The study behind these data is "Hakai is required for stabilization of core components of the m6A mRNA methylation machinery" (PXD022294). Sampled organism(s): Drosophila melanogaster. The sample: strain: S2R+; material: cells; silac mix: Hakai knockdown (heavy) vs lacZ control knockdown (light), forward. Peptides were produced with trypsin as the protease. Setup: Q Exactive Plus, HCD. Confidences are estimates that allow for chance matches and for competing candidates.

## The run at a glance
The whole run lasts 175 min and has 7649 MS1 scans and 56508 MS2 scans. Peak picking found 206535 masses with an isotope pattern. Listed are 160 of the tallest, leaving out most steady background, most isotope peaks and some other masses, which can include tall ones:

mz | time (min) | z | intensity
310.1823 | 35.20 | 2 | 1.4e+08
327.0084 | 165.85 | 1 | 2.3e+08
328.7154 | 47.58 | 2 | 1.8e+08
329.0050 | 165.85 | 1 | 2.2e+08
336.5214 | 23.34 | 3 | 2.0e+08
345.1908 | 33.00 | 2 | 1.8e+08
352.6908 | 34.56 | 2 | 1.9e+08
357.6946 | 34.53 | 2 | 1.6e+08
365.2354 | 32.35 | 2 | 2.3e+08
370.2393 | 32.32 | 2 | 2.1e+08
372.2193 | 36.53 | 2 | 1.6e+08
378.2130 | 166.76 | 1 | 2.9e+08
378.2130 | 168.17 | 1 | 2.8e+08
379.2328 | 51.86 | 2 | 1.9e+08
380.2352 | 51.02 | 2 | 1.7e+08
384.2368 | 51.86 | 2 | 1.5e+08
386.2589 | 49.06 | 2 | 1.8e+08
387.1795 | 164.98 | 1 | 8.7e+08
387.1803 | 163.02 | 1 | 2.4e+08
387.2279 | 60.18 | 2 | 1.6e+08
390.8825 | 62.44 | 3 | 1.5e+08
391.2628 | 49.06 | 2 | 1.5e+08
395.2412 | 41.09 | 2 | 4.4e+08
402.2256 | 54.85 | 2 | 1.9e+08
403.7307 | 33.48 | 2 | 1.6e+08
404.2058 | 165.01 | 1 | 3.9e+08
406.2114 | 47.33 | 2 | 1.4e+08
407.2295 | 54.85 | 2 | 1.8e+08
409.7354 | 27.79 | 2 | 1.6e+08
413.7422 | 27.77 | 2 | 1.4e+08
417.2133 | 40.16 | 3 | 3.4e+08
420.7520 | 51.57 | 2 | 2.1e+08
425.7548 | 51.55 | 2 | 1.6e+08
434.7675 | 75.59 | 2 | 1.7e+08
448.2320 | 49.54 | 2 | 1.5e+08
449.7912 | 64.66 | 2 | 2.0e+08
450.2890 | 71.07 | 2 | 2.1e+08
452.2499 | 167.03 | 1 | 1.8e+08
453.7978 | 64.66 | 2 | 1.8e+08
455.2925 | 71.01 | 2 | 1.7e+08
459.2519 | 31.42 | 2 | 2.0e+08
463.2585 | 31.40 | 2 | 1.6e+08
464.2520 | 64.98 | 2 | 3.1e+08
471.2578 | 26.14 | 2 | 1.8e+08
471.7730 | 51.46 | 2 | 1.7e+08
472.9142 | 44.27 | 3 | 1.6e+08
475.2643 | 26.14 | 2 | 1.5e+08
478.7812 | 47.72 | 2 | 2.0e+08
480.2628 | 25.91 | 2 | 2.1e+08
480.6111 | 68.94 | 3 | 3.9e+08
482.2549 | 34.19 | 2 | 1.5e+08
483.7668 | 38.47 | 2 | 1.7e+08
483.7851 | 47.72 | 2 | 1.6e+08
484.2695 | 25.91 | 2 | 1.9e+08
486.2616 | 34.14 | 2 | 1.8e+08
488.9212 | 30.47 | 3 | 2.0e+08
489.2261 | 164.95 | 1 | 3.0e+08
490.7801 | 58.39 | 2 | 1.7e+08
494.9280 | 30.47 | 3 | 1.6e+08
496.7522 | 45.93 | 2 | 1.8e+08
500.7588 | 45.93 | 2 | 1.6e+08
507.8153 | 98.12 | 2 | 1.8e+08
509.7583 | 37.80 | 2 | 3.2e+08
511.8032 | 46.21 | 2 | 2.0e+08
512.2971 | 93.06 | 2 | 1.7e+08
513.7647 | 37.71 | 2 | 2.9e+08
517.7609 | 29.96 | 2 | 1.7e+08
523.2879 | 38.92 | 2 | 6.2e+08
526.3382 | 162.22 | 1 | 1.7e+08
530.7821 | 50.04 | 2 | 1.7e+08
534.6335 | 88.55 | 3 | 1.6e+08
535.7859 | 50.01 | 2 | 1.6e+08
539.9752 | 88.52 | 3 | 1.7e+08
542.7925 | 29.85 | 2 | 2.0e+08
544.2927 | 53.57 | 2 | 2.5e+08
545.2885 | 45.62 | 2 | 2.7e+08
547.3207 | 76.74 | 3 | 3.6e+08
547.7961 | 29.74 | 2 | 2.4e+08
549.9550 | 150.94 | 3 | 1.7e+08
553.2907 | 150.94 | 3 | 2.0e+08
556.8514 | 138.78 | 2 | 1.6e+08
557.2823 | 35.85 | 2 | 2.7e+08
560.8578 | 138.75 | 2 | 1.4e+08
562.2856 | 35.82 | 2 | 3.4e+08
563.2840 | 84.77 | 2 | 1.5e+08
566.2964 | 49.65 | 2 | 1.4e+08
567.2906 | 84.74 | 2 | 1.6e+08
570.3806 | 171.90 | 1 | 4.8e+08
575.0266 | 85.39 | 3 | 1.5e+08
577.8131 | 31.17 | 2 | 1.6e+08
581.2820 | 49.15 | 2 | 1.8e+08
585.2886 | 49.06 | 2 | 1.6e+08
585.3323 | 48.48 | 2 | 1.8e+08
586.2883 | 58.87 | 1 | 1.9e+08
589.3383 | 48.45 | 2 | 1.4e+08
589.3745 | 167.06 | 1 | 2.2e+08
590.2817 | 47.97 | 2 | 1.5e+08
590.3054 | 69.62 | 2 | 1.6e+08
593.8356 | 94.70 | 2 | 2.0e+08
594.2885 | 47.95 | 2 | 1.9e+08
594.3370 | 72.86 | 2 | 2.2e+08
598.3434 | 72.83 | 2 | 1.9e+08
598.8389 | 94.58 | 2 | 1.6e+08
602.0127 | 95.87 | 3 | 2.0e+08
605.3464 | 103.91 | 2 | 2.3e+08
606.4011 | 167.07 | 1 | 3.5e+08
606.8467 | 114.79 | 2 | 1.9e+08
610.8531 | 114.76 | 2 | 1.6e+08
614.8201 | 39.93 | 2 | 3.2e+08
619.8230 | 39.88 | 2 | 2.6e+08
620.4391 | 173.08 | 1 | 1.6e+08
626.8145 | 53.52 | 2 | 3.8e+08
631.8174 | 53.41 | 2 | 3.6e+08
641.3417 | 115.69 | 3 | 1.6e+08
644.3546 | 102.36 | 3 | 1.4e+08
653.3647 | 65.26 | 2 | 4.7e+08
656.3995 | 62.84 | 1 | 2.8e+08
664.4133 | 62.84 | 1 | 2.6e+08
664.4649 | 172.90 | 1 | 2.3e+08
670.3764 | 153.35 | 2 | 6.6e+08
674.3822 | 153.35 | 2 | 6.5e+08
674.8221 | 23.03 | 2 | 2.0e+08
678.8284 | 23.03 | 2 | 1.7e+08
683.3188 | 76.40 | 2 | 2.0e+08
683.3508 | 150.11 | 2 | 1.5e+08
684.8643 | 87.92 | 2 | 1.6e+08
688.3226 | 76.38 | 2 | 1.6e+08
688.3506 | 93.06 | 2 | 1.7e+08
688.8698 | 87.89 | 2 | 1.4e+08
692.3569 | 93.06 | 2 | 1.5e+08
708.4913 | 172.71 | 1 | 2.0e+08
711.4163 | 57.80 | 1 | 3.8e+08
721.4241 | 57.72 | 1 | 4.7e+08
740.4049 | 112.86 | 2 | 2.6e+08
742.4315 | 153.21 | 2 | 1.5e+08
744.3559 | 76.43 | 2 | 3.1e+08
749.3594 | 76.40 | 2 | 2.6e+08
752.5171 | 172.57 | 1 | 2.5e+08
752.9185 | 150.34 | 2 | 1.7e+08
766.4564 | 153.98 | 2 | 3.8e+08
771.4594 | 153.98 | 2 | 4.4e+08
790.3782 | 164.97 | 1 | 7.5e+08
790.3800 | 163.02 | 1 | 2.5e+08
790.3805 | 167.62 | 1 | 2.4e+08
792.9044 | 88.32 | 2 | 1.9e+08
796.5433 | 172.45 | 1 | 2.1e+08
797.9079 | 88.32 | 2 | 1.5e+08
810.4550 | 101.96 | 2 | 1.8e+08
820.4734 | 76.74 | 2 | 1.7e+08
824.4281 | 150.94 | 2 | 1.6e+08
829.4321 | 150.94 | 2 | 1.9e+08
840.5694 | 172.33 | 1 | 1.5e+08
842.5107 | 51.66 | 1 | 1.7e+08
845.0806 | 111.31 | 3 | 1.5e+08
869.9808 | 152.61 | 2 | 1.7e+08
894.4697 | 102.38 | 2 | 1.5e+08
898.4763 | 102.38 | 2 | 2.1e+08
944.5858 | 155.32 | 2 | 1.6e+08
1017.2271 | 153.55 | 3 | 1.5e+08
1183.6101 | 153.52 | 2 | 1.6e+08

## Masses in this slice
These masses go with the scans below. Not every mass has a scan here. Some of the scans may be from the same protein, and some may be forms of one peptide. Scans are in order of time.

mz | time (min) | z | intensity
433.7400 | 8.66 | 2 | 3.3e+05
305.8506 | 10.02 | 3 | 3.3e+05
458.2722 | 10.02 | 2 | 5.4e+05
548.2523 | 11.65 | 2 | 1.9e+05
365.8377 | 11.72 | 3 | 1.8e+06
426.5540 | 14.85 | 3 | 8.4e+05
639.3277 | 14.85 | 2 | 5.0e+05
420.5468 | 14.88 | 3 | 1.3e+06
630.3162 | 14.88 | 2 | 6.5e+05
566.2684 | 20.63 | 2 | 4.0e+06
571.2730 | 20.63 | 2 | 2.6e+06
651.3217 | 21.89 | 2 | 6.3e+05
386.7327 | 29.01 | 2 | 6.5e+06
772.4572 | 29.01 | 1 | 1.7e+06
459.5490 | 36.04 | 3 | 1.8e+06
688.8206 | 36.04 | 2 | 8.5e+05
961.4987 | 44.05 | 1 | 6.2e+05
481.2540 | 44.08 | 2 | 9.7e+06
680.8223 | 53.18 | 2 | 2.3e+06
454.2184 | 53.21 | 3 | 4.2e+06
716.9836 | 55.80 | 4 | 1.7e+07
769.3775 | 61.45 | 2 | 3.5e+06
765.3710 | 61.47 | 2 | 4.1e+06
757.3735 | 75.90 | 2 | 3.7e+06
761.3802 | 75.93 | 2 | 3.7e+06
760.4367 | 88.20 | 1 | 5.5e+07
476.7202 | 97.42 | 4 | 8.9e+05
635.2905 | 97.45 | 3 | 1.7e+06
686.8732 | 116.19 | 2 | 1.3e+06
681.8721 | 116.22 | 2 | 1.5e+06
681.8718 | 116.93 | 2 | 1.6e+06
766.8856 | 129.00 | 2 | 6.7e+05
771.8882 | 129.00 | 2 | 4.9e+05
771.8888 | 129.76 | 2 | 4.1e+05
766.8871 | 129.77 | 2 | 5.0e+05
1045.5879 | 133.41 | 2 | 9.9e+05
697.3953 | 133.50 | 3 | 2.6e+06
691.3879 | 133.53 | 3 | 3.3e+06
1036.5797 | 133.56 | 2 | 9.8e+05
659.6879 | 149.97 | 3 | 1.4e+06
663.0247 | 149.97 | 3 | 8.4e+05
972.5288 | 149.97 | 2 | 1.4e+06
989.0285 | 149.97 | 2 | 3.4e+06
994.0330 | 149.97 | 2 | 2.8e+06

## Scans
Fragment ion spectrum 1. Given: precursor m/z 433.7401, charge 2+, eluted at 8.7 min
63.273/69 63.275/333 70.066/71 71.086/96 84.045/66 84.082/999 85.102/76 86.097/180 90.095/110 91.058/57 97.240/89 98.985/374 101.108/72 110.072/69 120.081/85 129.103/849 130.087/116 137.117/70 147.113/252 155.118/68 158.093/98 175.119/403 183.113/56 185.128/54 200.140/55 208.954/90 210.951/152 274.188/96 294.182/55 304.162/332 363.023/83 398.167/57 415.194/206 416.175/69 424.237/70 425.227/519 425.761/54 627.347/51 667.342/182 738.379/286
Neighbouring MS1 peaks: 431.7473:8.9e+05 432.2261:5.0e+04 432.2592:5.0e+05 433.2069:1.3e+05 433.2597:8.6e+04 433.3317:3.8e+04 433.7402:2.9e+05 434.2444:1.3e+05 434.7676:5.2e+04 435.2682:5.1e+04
Annotation:
y1: 147.113
y2: 294.182
y6: 667.342
y7: 738.379
b2: 200.140
y1-H2O: 129.103
y1-NH3: 130.087
b2-NH3: 183.113
a1: 101.108
parent-NH3++: 425.227
immonium Q-NH3: 84.045
immonium K-NH3: 84.082
immonium F: 120.081
ID: KAGQTSFK (high)

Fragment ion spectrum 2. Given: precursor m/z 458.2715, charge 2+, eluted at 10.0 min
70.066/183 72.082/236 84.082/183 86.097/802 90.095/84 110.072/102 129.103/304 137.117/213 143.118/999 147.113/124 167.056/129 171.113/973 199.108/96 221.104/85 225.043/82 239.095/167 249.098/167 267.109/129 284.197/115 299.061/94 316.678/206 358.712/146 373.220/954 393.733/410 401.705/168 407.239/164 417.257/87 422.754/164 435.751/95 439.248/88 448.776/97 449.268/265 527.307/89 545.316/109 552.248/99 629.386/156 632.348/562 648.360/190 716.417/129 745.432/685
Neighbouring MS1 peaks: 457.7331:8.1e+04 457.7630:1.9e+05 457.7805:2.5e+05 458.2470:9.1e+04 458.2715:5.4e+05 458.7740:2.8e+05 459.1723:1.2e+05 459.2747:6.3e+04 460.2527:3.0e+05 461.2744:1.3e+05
Annotation:
y1: 147.113
y3: 417.257
y4: 545.316
y5: 632.348
y5++: 316.678
y6: 745.432
y6++: 373.220
y7++: 422.754
b2: 171.113
b3: 284.197
y1-H2O: 129.103
y4-H2O: 527.307
a2: 143.118
parent-H2O++: 449.268
immonium V: 72.082
immonium K-NH3: 84.082
immonium L/I: 86.097
ID: AVLSQNRK (high)

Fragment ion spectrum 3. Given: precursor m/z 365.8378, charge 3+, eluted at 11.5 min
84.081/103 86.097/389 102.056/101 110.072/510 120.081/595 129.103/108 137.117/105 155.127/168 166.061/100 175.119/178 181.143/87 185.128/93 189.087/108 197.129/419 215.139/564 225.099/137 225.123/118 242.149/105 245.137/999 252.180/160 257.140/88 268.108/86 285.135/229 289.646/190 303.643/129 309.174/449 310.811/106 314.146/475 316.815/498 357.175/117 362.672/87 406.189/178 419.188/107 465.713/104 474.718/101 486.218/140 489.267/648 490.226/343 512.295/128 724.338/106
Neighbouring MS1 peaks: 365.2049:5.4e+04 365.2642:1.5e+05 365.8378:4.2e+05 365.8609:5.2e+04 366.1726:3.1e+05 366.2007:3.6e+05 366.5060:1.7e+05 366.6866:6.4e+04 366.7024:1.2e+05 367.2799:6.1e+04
Annotation:
y1: 175.119
y3: 419.188
y4: 490.226
y5++: 314.146
y6: 724.338
y6++: 362.672
y7++: 406.189
y8++: 474.718
y8+++: 316.815
b2: 285.135
b5++: 303.643
y8-H2O++: 465.713
a2: 257.140
immonium E: 102.056
immonium H: 110.072
immonium F: 120.081
ID: FHSPHAEDR (high)

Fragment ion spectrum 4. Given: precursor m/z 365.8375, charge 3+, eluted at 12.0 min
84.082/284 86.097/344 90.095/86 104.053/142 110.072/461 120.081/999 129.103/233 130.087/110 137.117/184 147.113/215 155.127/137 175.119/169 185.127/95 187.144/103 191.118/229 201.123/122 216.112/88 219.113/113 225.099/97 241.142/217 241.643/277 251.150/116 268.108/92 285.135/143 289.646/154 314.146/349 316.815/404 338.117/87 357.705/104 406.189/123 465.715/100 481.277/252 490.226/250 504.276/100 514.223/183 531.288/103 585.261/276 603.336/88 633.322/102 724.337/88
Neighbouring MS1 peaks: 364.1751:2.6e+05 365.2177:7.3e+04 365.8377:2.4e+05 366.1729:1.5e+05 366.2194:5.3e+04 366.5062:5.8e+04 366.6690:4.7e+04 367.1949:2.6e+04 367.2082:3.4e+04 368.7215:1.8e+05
Same precursor as scan 3 and at about the same time. The peaks in common include scan 3's b2, y1, y4, y5++, y6, y7++ and y8+++.
Annotation:
y1: 175.119
y4: 490.226
y5++: 314.146
y6: 724.337
y7++: 406.189
y8+++: 316.815
b2: 285.135
y8-H2O++: 465.715
immonium H: 110.072
immonium F: 120.081
ID: FHSPHAEDR (high)

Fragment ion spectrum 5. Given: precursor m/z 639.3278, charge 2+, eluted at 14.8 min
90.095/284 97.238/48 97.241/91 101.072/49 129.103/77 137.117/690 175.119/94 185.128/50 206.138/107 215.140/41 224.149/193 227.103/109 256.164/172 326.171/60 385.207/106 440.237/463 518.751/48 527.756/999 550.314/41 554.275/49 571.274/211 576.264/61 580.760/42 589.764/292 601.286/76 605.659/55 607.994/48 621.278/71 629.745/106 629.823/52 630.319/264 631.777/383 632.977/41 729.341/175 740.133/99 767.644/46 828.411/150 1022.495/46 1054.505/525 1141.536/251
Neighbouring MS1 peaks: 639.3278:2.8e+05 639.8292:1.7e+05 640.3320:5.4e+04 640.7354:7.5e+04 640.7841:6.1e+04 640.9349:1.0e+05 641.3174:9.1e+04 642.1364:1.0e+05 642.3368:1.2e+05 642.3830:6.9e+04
Annotation:
y1: 185.128
y2: 256.164
y3: 385.207
y5: 601.286
y6: 729.341
y7: 828.411
y9: 1054.505
y9++: 527.756
y10: 1141.536
y10++: 571.274
b2: 224.149
b9: 1022.495
y9-H2O++: 518.751
b2-H2O: 206.138
parent-H2O++: 630.319
internal PE: 227.103
internal PEV: 326.171
immonium Q: 101.072
ID: K[+8.0142]SPEVQTDEAR[+10.0083] (high)

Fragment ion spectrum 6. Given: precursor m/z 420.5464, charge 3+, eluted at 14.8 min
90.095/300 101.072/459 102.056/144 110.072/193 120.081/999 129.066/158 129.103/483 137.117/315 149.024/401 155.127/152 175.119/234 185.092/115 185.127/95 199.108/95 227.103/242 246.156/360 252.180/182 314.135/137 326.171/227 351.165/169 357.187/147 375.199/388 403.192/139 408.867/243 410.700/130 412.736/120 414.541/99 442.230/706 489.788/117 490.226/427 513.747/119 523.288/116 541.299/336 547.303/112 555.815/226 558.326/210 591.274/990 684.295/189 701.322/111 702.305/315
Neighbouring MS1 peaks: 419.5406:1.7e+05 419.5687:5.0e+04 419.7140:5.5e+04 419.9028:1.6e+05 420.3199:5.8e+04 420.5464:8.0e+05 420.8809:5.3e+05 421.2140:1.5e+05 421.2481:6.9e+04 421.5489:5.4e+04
Annotation:
y1: 175.119
y2: 246.156
y3: 375.199
y4: 490.226
y5: 591.274
b4: 442.230
b5: 541.299
y3-H2O: 357.187
y6-H2O: 701.322
y6-NH3: 702.305
y6-H2O++: 351.165
y9-H2O++: 513.747
b2-NH3: 199.108
b5-H2O: 523.288
parent-H2O+++: 414.541
internal SP: 185.092
internal PE: 227.103
internal SPE: 314.135
internal PEV: 326.171
immonium Q: 101.072
immonium E: 102.056
ID: KSPEVQTDEAR (high)

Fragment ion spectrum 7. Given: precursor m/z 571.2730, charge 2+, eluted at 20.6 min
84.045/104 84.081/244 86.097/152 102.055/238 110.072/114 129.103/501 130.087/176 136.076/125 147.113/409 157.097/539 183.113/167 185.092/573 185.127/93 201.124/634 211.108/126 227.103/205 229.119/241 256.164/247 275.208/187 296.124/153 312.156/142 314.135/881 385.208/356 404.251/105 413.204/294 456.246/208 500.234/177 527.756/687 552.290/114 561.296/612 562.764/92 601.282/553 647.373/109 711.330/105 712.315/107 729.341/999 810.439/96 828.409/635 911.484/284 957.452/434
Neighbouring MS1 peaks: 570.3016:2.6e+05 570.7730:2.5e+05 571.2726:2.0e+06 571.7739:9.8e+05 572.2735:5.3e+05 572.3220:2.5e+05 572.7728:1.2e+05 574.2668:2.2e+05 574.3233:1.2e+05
Relative to scan 5, this peptide measures about 136.11 Da lighter. The peaks in common include scan 5's y1, y2, y3, y5, y6, y7 and y9++.
Annotation:
y1: 185.127
y2: 256.164
y3: 385.208
y4: 500.234
y5: 601.282
y6: 729.341
y7: 828.409
y8: 957.452
y9++: 527.756
b2: 185.092
b3: 314.135
b4: 413.204
y6-H2O: 711.330
y6-NH3: 712.315
b3-H2O: 296.124
a2: 157.097
parent-NH3++: 562.764
internal EV-CO: 201.124
internal EV-H2O: 211.108
internal PE: 227.103
internal EV: 229.119
immonium E-H2O: 84.045
immonium E: 102.055
ID: SPEVQTDEAR[+10.0083] (high)

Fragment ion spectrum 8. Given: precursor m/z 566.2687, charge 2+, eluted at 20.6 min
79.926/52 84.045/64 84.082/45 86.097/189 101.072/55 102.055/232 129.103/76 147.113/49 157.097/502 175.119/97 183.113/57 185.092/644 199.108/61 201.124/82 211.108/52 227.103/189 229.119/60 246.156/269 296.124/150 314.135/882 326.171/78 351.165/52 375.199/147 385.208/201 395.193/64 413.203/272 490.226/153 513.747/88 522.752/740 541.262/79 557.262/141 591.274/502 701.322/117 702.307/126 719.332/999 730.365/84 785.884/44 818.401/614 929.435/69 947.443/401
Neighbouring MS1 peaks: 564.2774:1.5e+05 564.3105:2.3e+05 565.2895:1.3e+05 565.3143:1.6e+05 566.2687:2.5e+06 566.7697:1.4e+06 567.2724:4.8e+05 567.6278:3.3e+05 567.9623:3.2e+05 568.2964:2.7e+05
Relative to scan 7, this peptide measures about 10.01 Da lighter. The peaks in common include scan 7's b2, b3 and b4. Moved by the same mass: that scan's y1 to 175.119, y2 to 246.156, y3 to 375.199, y4 to 490.226, y5 to 591.274.
Annotation:
y1: 175.119
y2: 246.156
y3: 375.199
y4: 490.226
y5: 591.274
y6: 719.332
y7: 818.401
y8: 947.443
y9++: 522.752
b2: 185.092
b3: 314.135
b4: 413.203
b5: 541.262
y6-H2O: 701.322
y6-NH3: 702.307
y6-H2O++: 351.165
y8-H2O: 929.435
y9-H2O++: 513.747
b3-H2O: 296.124
b4-H2O: 395.193
a2: 157.097
a4: 385.208
parent-H2O++: 557.262
internal PE-CO: 199.108
internal EV-CO: 201.124
internal EV-H2O: 211.108
internal PE: 227.103
internal EV: 229.119
internal PEV: 326.171
immonium E-H2O: 84.045
immonium Q: 101.072
immonium E: 102.055
ID: SPEVQTDEAR (high)

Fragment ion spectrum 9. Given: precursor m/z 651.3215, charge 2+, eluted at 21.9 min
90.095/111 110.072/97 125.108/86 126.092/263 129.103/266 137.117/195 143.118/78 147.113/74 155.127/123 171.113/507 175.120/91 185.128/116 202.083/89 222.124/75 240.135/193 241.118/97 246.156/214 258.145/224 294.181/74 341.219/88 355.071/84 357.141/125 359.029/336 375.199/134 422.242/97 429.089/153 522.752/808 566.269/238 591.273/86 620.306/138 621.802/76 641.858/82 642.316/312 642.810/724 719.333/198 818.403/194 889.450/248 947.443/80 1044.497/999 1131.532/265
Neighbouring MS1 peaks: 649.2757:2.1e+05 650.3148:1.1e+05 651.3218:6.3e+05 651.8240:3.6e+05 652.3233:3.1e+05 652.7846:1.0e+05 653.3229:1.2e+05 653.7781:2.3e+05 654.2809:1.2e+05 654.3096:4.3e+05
Against scan 6, the neutral mass is about 42.01 Da heavier. Shared peaks include that scan's y1, y2, y3 and y5.
Annotation:
y1: 175.120
y2: 246.156
y3: 375.199
y5: 591.273
y6: 719.333
y7: 818.403
y8: 947.443
y9: 1044.497
y9++: 522.752
y10: 1131.532
y10++: 566.269
b1: 171.113
b2: 258.145
b2-H2O: 240.135
b2-NH3: 241.118
a1: 143.118
parent-H2O++: 642.316
parent-NH3++: 642.810
ID: [+42.0106]-KSPEVQTDEAR (fairly high)

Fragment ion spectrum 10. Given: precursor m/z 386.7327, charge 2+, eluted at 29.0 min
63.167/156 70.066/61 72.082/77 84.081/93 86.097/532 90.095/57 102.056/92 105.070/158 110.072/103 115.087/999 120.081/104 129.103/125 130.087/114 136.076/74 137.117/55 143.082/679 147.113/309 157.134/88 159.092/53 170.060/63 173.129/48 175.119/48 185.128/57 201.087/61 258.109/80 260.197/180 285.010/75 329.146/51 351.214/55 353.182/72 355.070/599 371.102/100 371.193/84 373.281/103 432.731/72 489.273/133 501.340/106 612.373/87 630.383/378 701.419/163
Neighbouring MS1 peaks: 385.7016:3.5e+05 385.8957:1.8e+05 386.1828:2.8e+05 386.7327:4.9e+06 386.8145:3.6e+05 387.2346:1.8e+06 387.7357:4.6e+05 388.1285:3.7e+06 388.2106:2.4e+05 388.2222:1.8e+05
Annotation:
y1: 147.113
y2: 260.197
y3: 373.281
y4: 501.340
y5: 630.383
y6: 701.419
y6++: 351.214
b2: 143.082
y1-H2O: 129.103
y1-NH3: 130.087
y5-H2O: 612.373
a2: 115.087
internal AE: 201.087
internal EQ: 258.109
internal AEQ: 329.146
internal EQI-H2O: 353.182
internal EQI: 371.193
immonium K-NH3: 84.081
immonium L/I: 86.097
immonium E: 102.056
ID: AAEQILK (high)

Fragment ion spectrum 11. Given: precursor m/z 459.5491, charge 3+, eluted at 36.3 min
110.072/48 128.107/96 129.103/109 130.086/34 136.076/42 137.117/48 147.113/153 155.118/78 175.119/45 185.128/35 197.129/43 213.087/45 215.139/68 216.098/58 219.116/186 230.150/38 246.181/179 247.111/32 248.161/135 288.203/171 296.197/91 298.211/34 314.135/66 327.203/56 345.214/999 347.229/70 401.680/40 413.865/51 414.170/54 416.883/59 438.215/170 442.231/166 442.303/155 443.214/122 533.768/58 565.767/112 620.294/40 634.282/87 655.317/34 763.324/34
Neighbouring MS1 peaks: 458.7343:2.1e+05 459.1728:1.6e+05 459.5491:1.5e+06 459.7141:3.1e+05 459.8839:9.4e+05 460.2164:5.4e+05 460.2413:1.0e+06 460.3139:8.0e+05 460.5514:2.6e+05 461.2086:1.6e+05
Annotation:
y1: 175.119
y2: 288.203
y5: 655.317
y6++: 401.680
y9++: 565.767
b2: 247.111
y9-CH4SO++: 533.768
a2: 219.116
parent-CH4SO+++: 438.215
immonium H: 110.072
ID: M[+15.9949]VSQLM[+15.9949]DHDLR (high)

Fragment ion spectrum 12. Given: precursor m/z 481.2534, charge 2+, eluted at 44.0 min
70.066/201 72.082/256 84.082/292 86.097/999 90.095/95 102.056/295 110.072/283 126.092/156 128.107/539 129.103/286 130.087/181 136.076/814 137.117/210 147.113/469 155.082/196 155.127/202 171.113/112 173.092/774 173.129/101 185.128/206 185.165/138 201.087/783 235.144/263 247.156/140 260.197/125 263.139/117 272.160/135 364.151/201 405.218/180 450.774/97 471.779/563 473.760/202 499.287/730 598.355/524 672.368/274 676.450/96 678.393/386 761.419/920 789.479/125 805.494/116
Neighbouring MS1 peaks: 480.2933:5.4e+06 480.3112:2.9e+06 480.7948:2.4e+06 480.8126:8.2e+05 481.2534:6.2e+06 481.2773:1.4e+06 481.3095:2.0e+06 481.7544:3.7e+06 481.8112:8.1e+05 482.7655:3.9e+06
Annotation:
y1: 185.128
y2: 272.160
y4: 499.287
y5: 598.355
y6: 761.419
b2: 201.087
b3: 364.151
a2: 173.092
internal YV-CO: 235.144
internal YV: 263.139
immonium V: 72.082
immonium L/I: 86.097
immonium E: 102.056
immonium Y: 136.076
ID: AEYVNISR[+10.0083] (high)

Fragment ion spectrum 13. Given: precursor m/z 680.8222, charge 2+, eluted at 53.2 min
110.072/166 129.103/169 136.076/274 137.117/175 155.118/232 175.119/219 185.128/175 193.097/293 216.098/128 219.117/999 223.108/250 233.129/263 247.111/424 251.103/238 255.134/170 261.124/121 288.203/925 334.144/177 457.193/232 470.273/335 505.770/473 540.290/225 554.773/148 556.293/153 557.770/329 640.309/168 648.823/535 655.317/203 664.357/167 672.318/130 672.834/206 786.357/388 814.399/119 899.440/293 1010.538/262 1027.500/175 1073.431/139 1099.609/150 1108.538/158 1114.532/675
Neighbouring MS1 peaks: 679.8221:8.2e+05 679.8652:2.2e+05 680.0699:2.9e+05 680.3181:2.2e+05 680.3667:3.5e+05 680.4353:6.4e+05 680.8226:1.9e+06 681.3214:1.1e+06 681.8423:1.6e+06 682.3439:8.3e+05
Compared with scan 11, this peptide measures about 16.00 Da lighter. Shared peaks include scan 11's b2, y1, y2 and y5. Shifted by that mass, divided by the ion's charge: scan 11's y9++ to 557.770.
Annotation:
y1: 175.119
y2: 288.203
y4: 540.290
y5: 655.317
y6: 786.357
y7: 899.440
y8: 1027.500
y9: 1114.532
y9++: 557.770
b2: 247.111
b3: 334.144
b9: 1073.431
a2: 219.117
parent-CH4SO++: 648.823
internal SQ: 216.098
immonium H: 110.072
ID: M[+15.9949]VSQLMDHDLR (high)

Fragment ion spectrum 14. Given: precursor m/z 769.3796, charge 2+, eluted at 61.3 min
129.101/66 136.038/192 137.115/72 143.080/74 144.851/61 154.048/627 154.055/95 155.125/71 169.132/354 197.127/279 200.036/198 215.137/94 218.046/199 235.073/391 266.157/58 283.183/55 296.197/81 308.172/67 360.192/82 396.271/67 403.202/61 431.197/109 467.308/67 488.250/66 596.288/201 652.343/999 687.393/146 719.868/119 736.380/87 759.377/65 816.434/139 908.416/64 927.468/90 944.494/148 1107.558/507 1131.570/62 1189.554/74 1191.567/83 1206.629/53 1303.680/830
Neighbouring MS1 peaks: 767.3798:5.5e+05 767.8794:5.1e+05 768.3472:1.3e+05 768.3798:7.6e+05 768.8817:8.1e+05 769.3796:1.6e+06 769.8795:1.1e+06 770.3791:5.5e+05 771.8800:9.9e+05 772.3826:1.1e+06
Annotation:
y1: 155.125
y2: 283.183
y3: 396.271
y4: 467.308
y6: 687.393
y7: 816.434
y8: 944.494
y9: 1107.558
y10: 1206.629
y11: 1303.680
y11++: 652.343
b2: 235.073
b4: 431.197
y1-H2O: 137.115
y2-NH3: 266.157
y8-NH3: 927.468
b11-CH4SO: 1191.567
a4: 403.202
internal PV-CO: 169.132
internal PV: 197.127
internal PVY: 360.192
internal PVYQ: 488.250
ID: SM[+15.9949]PVYQEGYALQK[+8.0142] (high)

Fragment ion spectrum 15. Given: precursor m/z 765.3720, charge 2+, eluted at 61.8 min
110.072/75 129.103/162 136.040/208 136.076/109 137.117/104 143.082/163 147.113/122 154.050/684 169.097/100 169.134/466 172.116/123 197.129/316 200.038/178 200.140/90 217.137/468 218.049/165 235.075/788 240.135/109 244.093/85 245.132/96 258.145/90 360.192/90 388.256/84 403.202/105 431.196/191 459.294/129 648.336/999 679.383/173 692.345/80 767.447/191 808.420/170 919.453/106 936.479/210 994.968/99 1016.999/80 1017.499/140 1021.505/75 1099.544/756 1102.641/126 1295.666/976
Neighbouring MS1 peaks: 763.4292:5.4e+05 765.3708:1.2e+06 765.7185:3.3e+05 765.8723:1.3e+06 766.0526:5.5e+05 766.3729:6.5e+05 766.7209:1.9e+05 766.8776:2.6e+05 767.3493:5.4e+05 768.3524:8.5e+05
Against scan 14, this peptide measures about 8.02 Da lighter. Shared peaks include scan 14's b2 and b4. Moved by the same mass: scan 14's y1 to 147.113, y3 to 388.256, y4 to 459.294, y6 to 679.383, y7 to 808.420.
Annotation:
y1: 147.113
y3: 388.256
y4: 459.294
y6: 679.383
y7: 808.420
y8: 936.479
y9: 1099.544
y11: 1295.666
y11++: 648.336
b2: 235.075
b4: 431.196
y1-H2O: 129.103
y2-NH3: 258.145
y8-NH3: 919.453
a4: 403.202
internal PV-CO: 169.134
internal PV: 197.129
internal PVY: 360.192
immonium Y: 136.076
ID: SM[+15.9949]PVYQEGYALQK (high)

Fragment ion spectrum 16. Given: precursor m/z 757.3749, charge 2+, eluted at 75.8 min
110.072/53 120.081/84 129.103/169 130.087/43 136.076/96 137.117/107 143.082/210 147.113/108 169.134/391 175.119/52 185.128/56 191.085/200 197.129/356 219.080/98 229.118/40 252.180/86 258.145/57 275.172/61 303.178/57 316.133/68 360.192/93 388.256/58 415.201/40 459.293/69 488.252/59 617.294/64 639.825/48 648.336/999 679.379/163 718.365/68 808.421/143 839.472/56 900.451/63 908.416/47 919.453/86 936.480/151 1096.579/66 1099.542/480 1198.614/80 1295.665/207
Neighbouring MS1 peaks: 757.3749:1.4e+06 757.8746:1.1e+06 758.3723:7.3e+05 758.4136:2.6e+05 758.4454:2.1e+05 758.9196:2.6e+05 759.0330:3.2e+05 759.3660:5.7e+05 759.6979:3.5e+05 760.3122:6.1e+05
Relative to scan 15, this peptide measures about 15.99 Da lighter. Shared peaks include that scan's y3, y4, y6, y7, y8, y9, y11 and y11++. Moved by the same mass: that scan's b2 to 219.080, b4 to 415.201.
Annotation:
y1: 147.113
y2: 275.172
y3: 388.256
y4: 459.293
y6: 679.379
y7: 808.421
y8: 936.480
y9: 1099.542
y10: 1198.614
y11: 1295.665
y11++: 648.336
b2: 219.080
b3: 316.133
b4: 415.201
y1-H2O: 129.103
y1-NH3: 130.087
y2-NH3: 258.145
y8-NH3: 919.453
y11-NH3++: 639.825
a2: 191.085
internal PV-CO: 169.134
internal AL: 185.128
internal PV: 197.129
internal PVY: 360.192
internal PVYQ: 488.252
internal PVYQE: 617.294
immonium Y: 136.076
ID: SMPVYQEGYALQK (high)

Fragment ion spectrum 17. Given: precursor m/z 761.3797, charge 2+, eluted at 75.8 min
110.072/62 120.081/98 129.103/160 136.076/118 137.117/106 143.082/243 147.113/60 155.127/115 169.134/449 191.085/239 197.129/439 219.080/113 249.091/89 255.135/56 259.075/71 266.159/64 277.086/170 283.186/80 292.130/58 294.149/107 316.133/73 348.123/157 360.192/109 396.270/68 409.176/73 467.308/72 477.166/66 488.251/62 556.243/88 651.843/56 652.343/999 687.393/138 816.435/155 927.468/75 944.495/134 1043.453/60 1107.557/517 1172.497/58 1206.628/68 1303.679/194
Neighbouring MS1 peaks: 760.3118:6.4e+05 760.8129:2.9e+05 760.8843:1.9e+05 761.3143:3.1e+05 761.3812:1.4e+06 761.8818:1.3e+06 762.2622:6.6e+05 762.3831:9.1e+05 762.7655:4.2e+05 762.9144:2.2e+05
Against scan 16, this peptide measures about 8.01 Da heavier. The peaks in common include that scan's b2 and b3. Shifted by that mass: scan 16's y1 to 155.127, y2 to 283.186, y3 to 396.270, y4 to 467.308, y6 to 687.393.
Annotation:
y1: 155.127
y2: 283.186
y3: 396.270
y4: 467.308
y6: 687.393
y7: 816.435
y8: 944.495
y9: 1107.557
y10: 1206.628
y11: 1303.679
y11++: 652.343
b2: 219.080
b3: 316.133
y1-H2O: 137.117
y2-NH3: 266.159
y8-NH3: 927.468
a2: 191.085
internal PV-CO: 169.134
internal PV: 197.129
internal YQ: 292.130
internal PVY: 360.192
internal PVYQ: 488.251
immonium Y: 136.076
ID: SMPVYQEGYALQK[+8.0142] (high)

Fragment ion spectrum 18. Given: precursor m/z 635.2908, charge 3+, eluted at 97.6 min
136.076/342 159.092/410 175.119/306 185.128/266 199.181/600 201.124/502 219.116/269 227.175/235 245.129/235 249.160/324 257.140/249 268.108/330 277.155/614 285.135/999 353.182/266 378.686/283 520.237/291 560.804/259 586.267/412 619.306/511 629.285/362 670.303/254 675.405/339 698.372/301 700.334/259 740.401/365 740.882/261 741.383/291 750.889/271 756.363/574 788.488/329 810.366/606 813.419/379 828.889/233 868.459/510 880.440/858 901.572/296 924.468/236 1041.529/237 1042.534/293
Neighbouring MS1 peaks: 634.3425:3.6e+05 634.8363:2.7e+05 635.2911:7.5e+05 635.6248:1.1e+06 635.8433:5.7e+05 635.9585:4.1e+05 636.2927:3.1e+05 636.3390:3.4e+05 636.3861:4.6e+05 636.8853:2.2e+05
Annotation:
y1: 175.119
y4: 520.237
y5: 619.306
y6: 756.363
y6++: 378.686
y12++: 810.366
y13+++: 586.267
b2: 285.135
a2: 257.140
parent-H2O+++: 629.285
immonium W: 159.092
ID: FHSQWEFWHVDTER (fairly high)

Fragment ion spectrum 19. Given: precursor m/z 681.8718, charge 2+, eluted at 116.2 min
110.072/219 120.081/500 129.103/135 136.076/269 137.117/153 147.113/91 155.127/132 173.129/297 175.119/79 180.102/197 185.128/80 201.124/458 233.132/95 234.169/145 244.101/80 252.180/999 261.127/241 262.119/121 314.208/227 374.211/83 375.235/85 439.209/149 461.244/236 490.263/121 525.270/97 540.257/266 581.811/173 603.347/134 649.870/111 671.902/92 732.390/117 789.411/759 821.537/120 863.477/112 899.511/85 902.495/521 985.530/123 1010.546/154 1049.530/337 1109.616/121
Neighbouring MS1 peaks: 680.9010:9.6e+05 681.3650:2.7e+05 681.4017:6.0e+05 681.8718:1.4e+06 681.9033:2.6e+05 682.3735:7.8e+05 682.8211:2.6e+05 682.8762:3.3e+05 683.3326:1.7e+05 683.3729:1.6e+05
Annotation:
y1: 175.119
y3: 375.235
y4: 490.263
y5: 603.347
y6: 732.390
y7: 789.411
y8: 902.495
y9: 1049.530
y9++: 525.270
y10++: 581.811
b2: 201.124
b3: 314.208
b4: 461.244
y9-CH4SO: 985.530
a2: 173.129
parent-CH4SO++: 649.870
internal IM[+15.9949]-CO: 233.132
internal IM[+15.9949]: 261.127
internal LIM[+15.9949]: 374.211
ID: SLIM[+15.9949]LGEIDVTR (high)

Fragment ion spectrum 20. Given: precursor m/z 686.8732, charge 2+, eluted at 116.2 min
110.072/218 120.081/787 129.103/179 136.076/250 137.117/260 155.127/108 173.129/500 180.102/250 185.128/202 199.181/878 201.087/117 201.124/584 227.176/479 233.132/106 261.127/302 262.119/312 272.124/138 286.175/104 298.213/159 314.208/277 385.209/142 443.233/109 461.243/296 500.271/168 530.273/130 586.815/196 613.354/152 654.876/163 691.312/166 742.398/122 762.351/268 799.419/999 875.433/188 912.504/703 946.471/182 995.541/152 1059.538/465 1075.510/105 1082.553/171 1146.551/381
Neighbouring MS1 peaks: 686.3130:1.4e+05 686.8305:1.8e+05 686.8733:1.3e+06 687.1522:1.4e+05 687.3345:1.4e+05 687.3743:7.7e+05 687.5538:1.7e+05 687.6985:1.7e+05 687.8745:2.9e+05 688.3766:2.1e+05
Compared with scan 19, this peptide measures about 10.00 Da heavier. The peaks in common include that scan's b2, b3 and b4. Moved by the same mass: that scan's y1 to 185.128, y4 to 500.271, y5 to 613.354, y6 to 742.398, y7 to 799.419.
Annotation:
y1: 185.128
y2: 286.175
y4: 500.271
y5: 613.354
y6: 742.398
y7: 799.419
y8: 912.504
y9: 1059.538
y9++: 530.273
y10++: 586.815
b2: 201.124
b3: 314.208
b4: 461.243
y9-CH4SO: 995.541
b4-H2O: 443.233
a2: 173.129
parent-CH4SO++: 654.876
internal LI-CO: 199.181
internal LI: 227.176
internal IM[+15.9949]-CO: 233.132
internal IM[+15.9949]: 261.127
ID: SLIM[+15.9949]LGEIDVTR[+10.0083] (high)

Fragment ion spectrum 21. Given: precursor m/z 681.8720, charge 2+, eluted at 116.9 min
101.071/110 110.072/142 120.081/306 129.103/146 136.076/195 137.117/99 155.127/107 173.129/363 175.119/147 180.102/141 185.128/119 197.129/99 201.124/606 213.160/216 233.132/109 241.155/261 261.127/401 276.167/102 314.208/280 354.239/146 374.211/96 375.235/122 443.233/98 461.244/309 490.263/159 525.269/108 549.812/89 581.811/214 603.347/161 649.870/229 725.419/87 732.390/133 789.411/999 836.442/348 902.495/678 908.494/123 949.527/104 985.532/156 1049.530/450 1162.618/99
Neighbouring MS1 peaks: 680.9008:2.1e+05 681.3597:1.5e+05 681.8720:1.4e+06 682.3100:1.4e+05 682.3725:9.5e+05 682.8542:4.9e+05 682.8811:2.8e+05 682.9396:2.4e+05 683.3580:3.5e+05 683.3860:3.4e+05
The same precursor as scan 19. Shared peaks include scan 19's y4, y5, y6, y7, y8, y9, y9++ and y10++.
Annotation:
y1: 175.119
y2: 276.167
y3: 375.235
y4: 490.263
y5: 603.347
y6: 732.390
y7: 789.411
y8: 902.495
y9: 1049.530
y9++: 525.269
y10: 1162.618
y10++: 581.811
b2: 201.124
b3: 314.208
b4: 461.244
y9-CH4SO: 985.532
y10-CH4SO++: 549.812
b4-H2O: 443.233
a2: 173.129
parent-CH4SO++: 649.870
internal IM[+15.9949]-CO: 233.132
internal IM[+15.9949]: 261.127
internal LIM[+15.9949]: 374.211
ID: SLIM[+15.9949]LGEIDVTR (high)

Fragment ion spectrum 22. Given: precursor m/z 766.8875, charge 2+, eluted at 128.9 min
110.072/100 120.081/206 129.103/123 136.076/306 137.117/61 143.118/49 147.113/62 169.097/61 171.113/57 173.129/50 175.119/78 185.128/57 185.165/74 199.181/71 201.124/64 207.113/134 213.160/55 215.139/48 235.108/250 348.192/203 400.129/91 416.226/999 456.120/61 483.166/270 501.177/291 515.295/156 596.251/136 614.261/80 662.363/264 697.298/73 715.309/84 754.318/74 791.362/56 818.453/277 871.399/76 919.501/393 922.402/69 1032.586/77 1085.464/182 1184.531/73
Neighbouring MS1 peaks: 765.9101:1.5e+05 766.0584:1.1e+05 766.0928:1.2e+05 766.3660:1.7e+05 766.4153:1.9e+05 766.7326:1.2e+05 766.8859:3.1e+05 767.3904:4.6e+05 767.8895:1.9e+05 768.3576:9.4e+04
Annotation:
y1: 175.119
y4: 416.226
y5: 515.295
y6: 662.363
y8: 818.453
y9: 919.501
y10: 1032.586
b3: 400.129
b4: 501.177
b5: 614.261
b6: 715.309
b8: 871.399
b4-H2O: 483.166
b5-H2O: 596.251
b6-H2O: 697.298
b7-H2O: 754.318
internal TL: 215.139
immonium F: 120.081
ID: C[+125.0477]GNTLTGVFVPGSR (fairly high)

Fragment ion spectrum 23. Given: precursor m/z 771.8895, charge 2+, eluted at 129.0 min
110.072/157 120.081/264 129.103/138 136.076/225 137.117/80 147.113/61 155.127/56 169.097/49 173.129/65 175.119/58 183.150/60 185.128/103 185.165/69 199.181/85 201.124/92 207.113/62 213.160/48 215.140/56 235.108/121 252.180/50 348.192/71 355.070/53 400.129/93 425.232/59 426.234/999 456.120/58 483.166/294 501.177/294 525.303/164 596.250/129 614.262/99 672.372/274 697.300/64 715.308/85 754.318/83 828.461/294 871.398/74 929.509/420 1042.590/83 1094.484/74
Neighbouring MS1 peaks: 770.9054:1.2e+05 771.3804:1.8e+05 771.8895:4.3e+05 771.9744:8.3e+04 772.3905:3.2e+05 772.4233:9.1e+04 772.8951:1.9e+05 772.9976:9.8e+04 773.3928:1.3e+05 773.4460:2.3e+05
Relative to scan 22, this peptide measures about 10.00 Da heavier. The peaks in common include that scan's b3, b4, b5, b6 and b8. Shifted by that mass: scan 22's y1 to 185.128, y4 to 426.234, y5 to 525.303, y6 to 672.372, y8 to 828.461.
Annotation:
y1: 185.128
y4: 426.234
y5: 525.303
y6: 672.372
y8: 828.461
y9: 929.509
y10: 1042.590
b3: 400.129
b4: 501.177
b5: 614.262
b6: 715.308
b8: 871.398
b4-H2O: 483.166
b5-H2O: 596.250
b6-H2O: 697.300
b7-H2O: 754.318
internal TL: 215.140
immonium F: 120.081
ID: C[+125.0477]GNTLTGVFVPGSR[+10.0083] (high)

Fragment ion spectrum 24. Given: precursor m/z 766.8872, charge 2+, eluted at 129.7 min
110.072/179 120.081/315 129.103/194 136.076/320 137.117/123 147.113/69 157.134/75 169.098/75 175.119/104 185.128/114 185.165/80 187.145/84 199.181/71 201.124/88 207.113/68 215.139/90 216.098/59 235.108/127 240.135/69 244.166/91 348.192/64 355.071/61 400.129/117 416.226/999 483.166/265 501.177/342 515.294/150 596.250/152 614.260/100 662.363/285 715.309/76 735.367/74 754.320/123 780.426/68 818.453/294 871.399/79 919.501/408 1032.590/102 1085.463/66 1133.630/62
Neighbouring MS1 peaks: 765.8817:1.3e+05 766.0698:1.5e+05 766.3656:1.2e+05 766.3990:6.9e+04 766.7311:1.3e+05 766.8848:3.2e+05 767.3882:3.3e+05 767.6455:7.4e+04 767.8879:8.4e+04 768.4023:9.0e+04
Same precursor as scan 22. Recurring here: scan 22's b8, y1, y4, y5, y6, y8, y9 and y10.
Annotation:
y1: 175.119
y4: 416.226
y5: 515.294
y6: 662.363
y8: 818.453
y9: 919.501
y10: 1032.590
y11: 1133.630
b3: 400.129
b4: 501.177
b5: 614.260
b6: 715.309
b8: 871.399
b4-H2O: 483.166
b5-H2O: 596.250
b7-H2O: 754.320
internal TL-CO: 187.145
internal TL: 215.139
internal NT: 216.098
immonium F: 120.081
ID: C[+125.0477]GNTLTGVFVPGSR (fairly high)

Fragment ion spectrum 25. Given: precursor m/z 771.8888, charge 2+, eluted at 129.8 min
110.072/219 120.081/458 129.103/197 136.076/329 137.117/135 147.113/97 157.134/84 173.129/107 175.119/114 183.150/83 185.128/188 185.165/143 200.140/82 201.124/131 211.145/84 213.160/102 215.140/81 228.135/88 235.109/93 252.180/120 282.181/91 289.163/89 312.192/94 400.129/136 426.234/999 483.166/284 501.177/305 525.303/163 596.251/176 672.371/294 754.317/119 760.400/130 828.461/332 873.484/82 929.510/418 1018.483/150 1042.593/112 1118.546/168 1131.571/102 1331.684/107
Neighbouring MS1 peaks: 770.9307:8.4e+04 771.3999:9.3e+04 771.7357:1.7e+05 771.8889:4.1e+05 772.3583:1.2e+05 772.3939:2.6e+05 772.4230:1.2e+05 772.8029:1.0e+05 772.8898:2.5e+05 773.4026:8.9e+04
Same precursor as scan 23. Recurring here: scan 23's b4, y1, y4, y5, y6, y8, y9 and y10.
Annotation:
y1: 185.128
y4: 426.234
y5: 525.303
y6: 672.371
y8: 828.461
y9: 929.510
y10: 1042.593
b3: 400.129
b4: 501.177
b4-H2O: 483.166
b5-H2O: 596.251
b7-H2O: 754.317
internal TL: 215.140
immonium F: 120.081
ID: C[+125.0477]GNTLTGVFVPGSR[+10.0083] (high)

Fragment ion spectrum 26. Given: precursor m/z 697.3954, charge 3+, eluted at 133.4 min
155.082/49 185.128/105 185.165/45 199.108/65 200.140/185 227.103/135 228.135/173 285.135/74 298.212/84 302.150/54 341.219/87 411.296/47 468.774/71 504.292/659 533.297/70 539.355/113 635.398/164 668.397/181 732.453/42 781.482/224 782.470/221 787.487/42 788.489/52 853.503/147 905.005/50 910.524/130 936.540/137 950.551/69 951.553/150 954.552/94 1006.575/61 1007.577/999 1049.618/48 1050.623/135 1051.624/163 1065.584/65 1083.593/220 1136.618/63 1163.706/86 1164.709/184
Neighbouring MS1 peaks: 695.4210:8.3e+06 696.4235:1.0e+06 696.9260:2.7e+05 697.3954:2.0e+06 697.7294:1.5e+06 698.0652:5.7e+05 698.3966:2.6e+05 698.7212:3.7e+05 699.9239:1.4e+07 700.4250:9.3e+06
Annotation:
y1: 185.128
y2: 298.212
y3: 411.296
y4: 539.355
y5: 668.397
y6: 781.482
y7: 910.524
y8: 1007.577
y8++: 504.292
y9: 1136.618
b6: 635.398
b7: 782.470
b8: 853.503
b9: 954.552
b10: 1083.593
b9-H2O: 936.540
b9-H2O++: 468.774
b10-H2O: 1065.584
b10-H2O++: 533.297
internal EP-CO: 199.108
internal EP: 227.103
ID: K[+8.0142]IQSGLFATEPELEQLIR[+10.0083] (high)

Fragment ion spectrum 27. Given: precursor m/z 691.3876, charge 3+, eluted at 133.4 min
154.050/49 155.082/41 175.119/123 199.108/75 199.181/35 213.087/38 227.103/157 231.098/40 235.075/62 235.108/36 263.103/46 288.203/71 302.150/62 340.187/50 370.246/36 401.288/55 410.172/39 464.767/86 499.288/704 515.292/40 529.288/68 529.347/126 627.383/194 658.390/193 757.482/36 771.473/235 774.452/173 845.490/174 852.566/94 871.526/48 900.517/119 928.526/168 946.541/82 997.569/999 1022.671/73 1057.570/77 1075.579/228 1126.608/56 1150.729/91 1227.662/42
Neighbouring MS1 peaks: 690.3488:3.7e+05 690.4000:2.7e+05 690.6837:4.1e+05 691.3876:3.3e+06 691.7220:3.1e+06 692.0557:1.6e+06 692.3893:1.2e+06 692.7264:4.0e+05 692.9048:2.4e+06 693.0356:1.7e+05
Annotation:
y1: 175.119
y2: 288.203
y3: 401.288
y4: 529.347
y5: 658.390
y6: 771.473
y7: 900.517
y8: 997.569
y8++: 499.288
y9: 1126.608
y10: 1227.662
b3: 370.246
b6: 627.383
b7: 774.452
b8: 845.490
b9: 946.541
b10: 1075.579
b9-H2O: 928.526
b9-H2O++: 464.767
b10-H2O: 1057.570
b10-H2O++: 529.288
internal EP-CO: 199.108
internal TE-H2O: 213.087
internal EP: 227.103
internal TE: 231.098
internal PEL: 340.187
ID: KIQSGLFATEPELEQLIR (high)

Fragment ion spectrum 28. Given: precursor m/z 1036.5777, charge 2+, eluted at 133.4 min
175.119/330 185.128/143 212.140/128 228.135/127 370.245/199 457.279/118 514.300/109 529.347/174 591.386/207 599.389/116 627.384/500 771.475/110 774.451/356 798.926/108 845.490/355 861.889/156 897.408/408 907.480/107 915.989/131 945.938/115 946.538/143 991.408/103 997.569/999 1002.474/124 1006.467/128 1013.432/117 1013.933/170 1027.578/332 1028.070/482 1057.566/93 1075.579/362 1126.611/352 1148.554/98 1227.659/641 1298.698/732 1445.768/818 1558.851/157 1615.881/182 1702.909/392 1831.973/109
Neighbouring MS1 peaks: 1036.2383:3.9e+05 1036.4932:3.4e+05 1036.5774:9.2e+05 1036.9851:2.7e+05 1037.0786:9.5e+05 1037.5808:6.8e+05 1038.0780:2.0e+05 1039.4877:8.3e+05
The same neutral mass as scan 27, at another charge and at about the same time. The peaks in common include that scan's b9, b10, y1, y4, y6, y8, y9 and y10.
Annotation:
y1: 175.119
y4: 529.347
y6: 771.475
y8: 997.569
y9: 1126.611
y10: 1227.659
y11: 1298.698
y12: 1445.768
y13: 1558.851
y14: 1615.881
y15: 1702.909
y16++: 915.989
b3: 370.245
b4: 457.279
b5: 514.300
b6: 627.384
b7: 774.451
b8: 845.490
b9: 946.538
b10: 1075.579
y16-NH3++: 907.480
b10-H2O: 1057.566
a6: 599.389
parent-H2O++: 1027.578
parent-NH3++: 1028.070
ID: KIQSGLFATEPELEQLIR (high)

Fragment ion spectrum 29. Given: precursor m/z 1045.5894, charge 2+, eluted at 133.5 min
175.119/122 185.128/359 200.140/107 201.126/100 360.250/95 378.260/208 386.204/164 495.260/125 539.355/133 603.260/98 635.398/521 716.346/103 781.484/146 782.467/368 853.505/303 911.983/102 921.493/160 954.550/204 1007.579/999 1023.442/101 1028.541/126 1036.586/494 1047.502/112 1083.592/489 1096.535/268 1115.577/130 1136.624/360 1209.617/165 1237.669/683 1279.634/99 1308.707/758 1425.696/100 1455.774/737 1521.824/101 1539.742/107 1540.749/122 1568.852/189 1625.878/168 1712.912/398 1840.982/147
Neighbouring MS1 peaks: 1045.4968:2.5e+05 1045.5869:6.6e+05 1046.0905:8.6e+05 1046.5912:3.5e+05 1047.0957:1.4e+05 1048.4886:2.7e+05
The same neutral mass as scan 26, in a different charge state and at about the same time. Shared peaks include scan 26's b8, b9, b10, y1, y4, y6, y8 and y9.
Annotation:
y1: 185.128
y4: 539.355
y6: 781.484
y8: 1007.579
y9: 1136.624
y10: 1237.669
y11: 1308.707
y12: 1455.774
y13: 1568.852
y14: 1625.878
y15: 1712.912
y16: 1840.982
b3: 378.260
b6: 635.398
b7: 782.467
b8: 853.505
b9: 954.550
b10: 1083.592
y16-H2O++: 911.983
b3-H2O: 360.250
parent-H2O++: 1036.586
internal IQSG: 386.204
ID: K[+8.0142]IQSGLFATEPELEQLIR[+10.0083] (high)

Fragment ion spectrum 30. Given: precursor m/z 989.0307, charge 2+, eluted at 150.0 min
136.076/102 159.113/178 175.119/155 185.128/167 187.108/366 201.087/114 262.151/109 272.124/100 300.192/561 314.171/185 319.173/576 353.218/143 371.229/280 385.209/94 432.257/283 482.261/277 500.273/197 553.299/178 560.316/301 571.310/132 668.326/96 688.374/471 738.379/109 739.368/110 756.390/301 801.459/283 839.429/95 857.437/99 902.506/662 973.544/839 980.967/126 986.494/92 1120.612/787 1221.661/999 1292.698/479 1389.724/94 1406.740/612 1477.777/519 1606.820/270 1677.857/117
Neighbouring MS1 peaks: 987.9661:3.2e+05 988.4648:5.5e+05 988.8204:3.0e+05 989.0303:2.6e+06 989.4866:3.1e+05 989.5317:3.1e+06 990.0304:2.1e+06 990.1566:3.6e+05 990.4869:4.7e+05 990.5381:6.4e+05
Annotation:
y1: 175.119
y2: 262.151
y3: 319.173
y4: 432.257
y5: 560.316
y6: 688.374
y7: 801.459
y8: 902.506
y9: 973.544
y10: 1120.612
y11: 1221.661
y12: 1292.698
y13: 1406.740
y14: 1477.777
y15: 1606.820
y16: 1677.857
y16++: 839.429
b2: 187.108
b3: 300.192
b4: 371.229
b5: 500.273
b6: 571.310
b8: 756.390
b9: 857.437
y13-NH3: 1389.724
b4-H2O: 353.218
b5-H2O: 482.261
b6-H2O: 553.299
b7-NH3: 668.326
b8-H2O: 738.379
b8-NH3: 739.368
b10-H2O: 986.494
a2: 159.113
internal LA: 185.128
internal AE: 201.087
internal AEA: 272.124
internal LAE: 314.171
internal LAEA: 385.209
ID: SVLAEANATFATLQQLGSR (high)

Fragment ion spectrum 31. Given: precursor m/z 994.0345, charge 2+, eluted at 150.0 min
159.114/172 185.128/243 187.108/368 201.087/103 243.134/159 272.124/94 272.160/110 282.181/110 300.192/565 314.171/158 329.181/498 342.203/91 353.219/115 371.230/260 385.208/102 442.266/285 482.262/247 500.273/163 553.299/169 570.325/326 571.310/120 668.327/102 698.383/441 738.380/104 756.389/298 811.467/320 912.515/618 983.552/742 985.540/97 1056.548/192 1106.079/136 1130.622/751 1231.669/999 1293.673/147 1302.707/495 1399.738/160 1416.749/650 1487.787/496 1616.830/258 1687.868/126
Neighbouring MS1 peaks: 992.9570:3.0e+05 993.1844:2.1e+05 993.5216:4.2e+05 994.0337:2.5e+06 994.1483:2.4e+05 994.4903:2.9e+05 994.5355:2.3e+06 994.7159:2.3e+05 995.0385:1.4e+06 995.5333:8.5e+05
Relative to scan 30, this peptide measures about 10.01 Da heavier. The peaks in common include that scan's b2, b3, b4, b5, b6 and b8. Moved by the same mass: that scan's y1 to 185.128, y2 to 272.160, y3 to 329.181, y4 to 442.266, y5 to 570.325.
Annotation:
y1: 185.128
y2: 272.160
y3: 329.181
y4: 442.266
y5: 570.325
y6: 698.383
y7: 811.467
y8: 912.515
y9: 983.552
y10: 1130.622
y11: 1231.669
y12: 1302.707
y13: 1416.749
y14: 1487.787
y15: 1616.830
y16: 1687.868
b2: 187.108
b3: 300.192
b4: 371.230
b5: 500.273
b6: 571.310
b8: 756.389
b3-H2O: 282.181
b4-H2O: 353.219
b5-H2O: 482.262
b6-H2O: 553.299
b7-NH3: 668.327
b8-H2O: 738.380
a2: 159.114
internal AE: 201.087
internal AEA: 272.124
internal LAE: 314.171
internal LAEA: 385.208
ID: SVLAEANATFATLQQLGSR[+10.0083] (high)

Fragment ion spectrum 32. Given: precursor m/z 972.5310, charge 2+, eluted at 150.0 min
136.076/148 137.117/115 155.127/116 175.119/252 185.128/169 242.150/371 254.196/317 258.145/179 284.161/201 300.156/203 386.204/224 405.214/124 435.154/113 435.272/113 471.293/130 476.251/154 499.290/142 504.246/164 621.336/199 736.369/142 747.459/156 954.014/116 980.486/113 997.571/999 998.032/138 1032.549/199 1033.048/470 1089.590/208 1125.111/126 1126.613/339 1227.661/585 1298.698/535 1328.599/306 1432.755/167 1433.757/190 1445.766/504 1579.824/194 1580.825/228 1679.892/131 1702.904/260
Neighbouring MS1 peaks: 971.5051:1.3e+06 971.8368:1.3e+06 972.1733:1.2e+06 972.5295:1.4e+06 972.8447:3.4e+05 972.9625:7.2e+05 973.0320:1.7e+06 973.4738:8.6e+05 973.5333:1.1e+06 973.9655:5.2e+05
Compared with scan 28, the neutral mass is about 128.09 Da lighter. Shared peaks include that scan's y1, y8, y9, y10, y11, y12 and y15. Moved by the same mass: scan 28's b3 to 242.150 (b2 here), b5 to 386.204 (b4 here), b6 to 499.290 (b5 here).
Annotation:
y1: 175.119
y8: 997.571
y9: 1126.613
y10: 1227.661
y11: 1298.698
y12: 1445.766
y15: 1702.904
b2: 242.150
b4: 386.204
b5: 499.290
a5: 471.293
internal SGL: 258.145
internal SGLF: 405.214
ID: IQSGLFATEPELEQLIR (high)

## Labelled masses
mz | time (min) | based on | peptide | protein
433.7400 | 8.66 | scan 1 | KAGQTSFK | Nup75
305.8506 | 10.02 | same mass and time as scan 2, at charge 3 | AVLSQNRK | Nup75
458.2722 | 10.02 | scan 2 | AVLSQNRK | Nup75
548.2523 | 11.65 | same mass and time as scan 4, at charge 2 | FHSPHAEDR | Nup75
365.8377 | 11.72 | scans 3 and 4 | FHSPHAEDR | Nup75
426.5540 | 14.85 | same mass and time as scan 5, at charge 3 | K[+8.0142]SPEVQTDEAR[+10.0083] | Nup75
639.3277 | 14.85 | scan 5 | K[+8.0142]SPEVQTDEAR[+10.0083] | Nup75
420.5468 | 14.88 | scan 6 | KSPEVQTDEAR | Nup75
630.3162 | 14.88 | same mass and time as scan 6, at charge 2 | KSPEVQTDEAR | Nup75
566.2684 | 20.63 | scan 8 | SPEVQTDEAR | Nup75
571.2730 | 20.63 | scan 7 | SPEVQTDEAR[+10.0083] | Nup75
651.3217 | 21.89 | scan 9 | [+42.0106]-KSPEVQTDEAR | Nup75
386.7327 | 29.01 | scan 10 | AAEQILK | Nup75
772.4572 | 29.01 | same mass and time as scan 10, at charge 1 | AAEQILK | Nup75
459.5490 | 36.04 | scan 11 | M[+15.9949]VSQLM[+15.9949]DHDLR | Nup75
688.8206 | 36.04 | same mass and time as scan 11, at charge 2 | M[+15.9949]VSQLM[+15.9949]DHDLR | Nup75
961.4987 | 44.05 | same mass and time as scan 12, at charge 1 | AEYVNISR[+10.0083] | Nup75
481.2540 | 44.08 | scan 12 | AEYVNISR[+10.0083] | Nup75
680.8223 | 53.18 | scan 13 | M[+15.9949]VSQLMDHDLR | Nup75
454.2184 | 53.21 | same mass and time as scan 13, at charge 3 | M[+15.9949]VSQLMDHDLR | Nup75
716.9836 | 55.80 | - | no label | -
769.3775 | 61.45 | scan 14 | SM[+15.9949]PVYQEGYALQK[+8.0142] | Nup75
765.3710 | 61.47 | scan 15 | SM[+15.9949]PVYQEGYALQK | Nup75
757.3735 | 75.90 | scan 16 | SMPVYQEGYALQK | Nup75
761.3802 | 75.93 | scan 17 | SMPVYQEGYALQK[+8.0142] | Nup75
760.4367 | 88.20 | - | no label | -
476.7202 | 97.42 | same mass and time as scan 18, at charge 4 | FHSQWEFWHVDTER | Nup75
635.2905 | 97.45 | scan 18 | FHSQWEFWHVDTER | Nup75
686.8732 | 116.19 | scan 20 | SLIM[+15.9949]LGEIDVTR[+10.0083] | Nup75
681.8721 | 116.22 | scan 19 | SLIM[+15.9949]LGEIDVTR | Nup75
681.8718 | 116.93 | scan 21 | SLIM[+15.9949]LGEIDVTR | Nup75
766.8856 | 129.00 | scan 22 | C[+125.0477]GNTLTGVFVPGSR | Nup75
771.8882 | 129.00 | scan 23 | C[+125.0477]GNTLTGVFVPGSR[+10.0083] | Nup75
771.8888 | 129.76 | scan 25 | C[+125.0477]GNTLTGVFVPGSR[+10.0083] | Nup75
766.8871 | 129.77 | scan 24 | C[+125.0477]GNTLTGVFVPGSR | Nup75
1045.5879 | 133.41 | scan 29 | K[+8.0142]IQSGLFATEPELEQLIR[+10.0083] | Nup75
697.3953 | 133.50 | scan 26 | K[+8.0142]IQSGLFATEPELEQLIR[+10.0083] | Nup75
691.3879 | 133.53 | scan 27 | KIQSGLFATEPELEQLIR | Nup75
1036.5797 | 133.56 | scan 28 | KIQSGLFATEPELEQLIR | Nup75
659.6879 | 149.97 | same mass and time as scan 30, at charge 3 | SVLAEANATFATLQQLGSR | Nup75
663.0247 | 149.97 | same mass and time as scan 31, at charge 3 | SVLAEANATFATLQQLGSR[+10.0083] | Nup75
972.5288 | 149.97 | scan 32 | IQSGLFATEPELEQLIR | Nup75
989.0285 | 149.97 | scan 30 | SVLAEANATFATLQQLGSR | Nup75
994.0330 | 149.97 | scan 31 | SVLAEANATFATLQQLGSR[+10.0083] | Nup75

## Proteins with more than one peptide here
- Scans 1, 2, 3, 4, 5, 6, 7, 8, 9, 10, 11, 12, 13, 14, 15, 16, 17, 18, 19, 20, 21, 22, 23, 24, 25, 26, 27, 28, 29, 30, 31 and 32: 15 peptides of Nuclear pore complex protein Nup75 (Nup75, A1YK02). These scans cover residues 19-32, 76-94, 98-105, 123-133, 175-183, 206-284 and 349-359 of its 668 residues.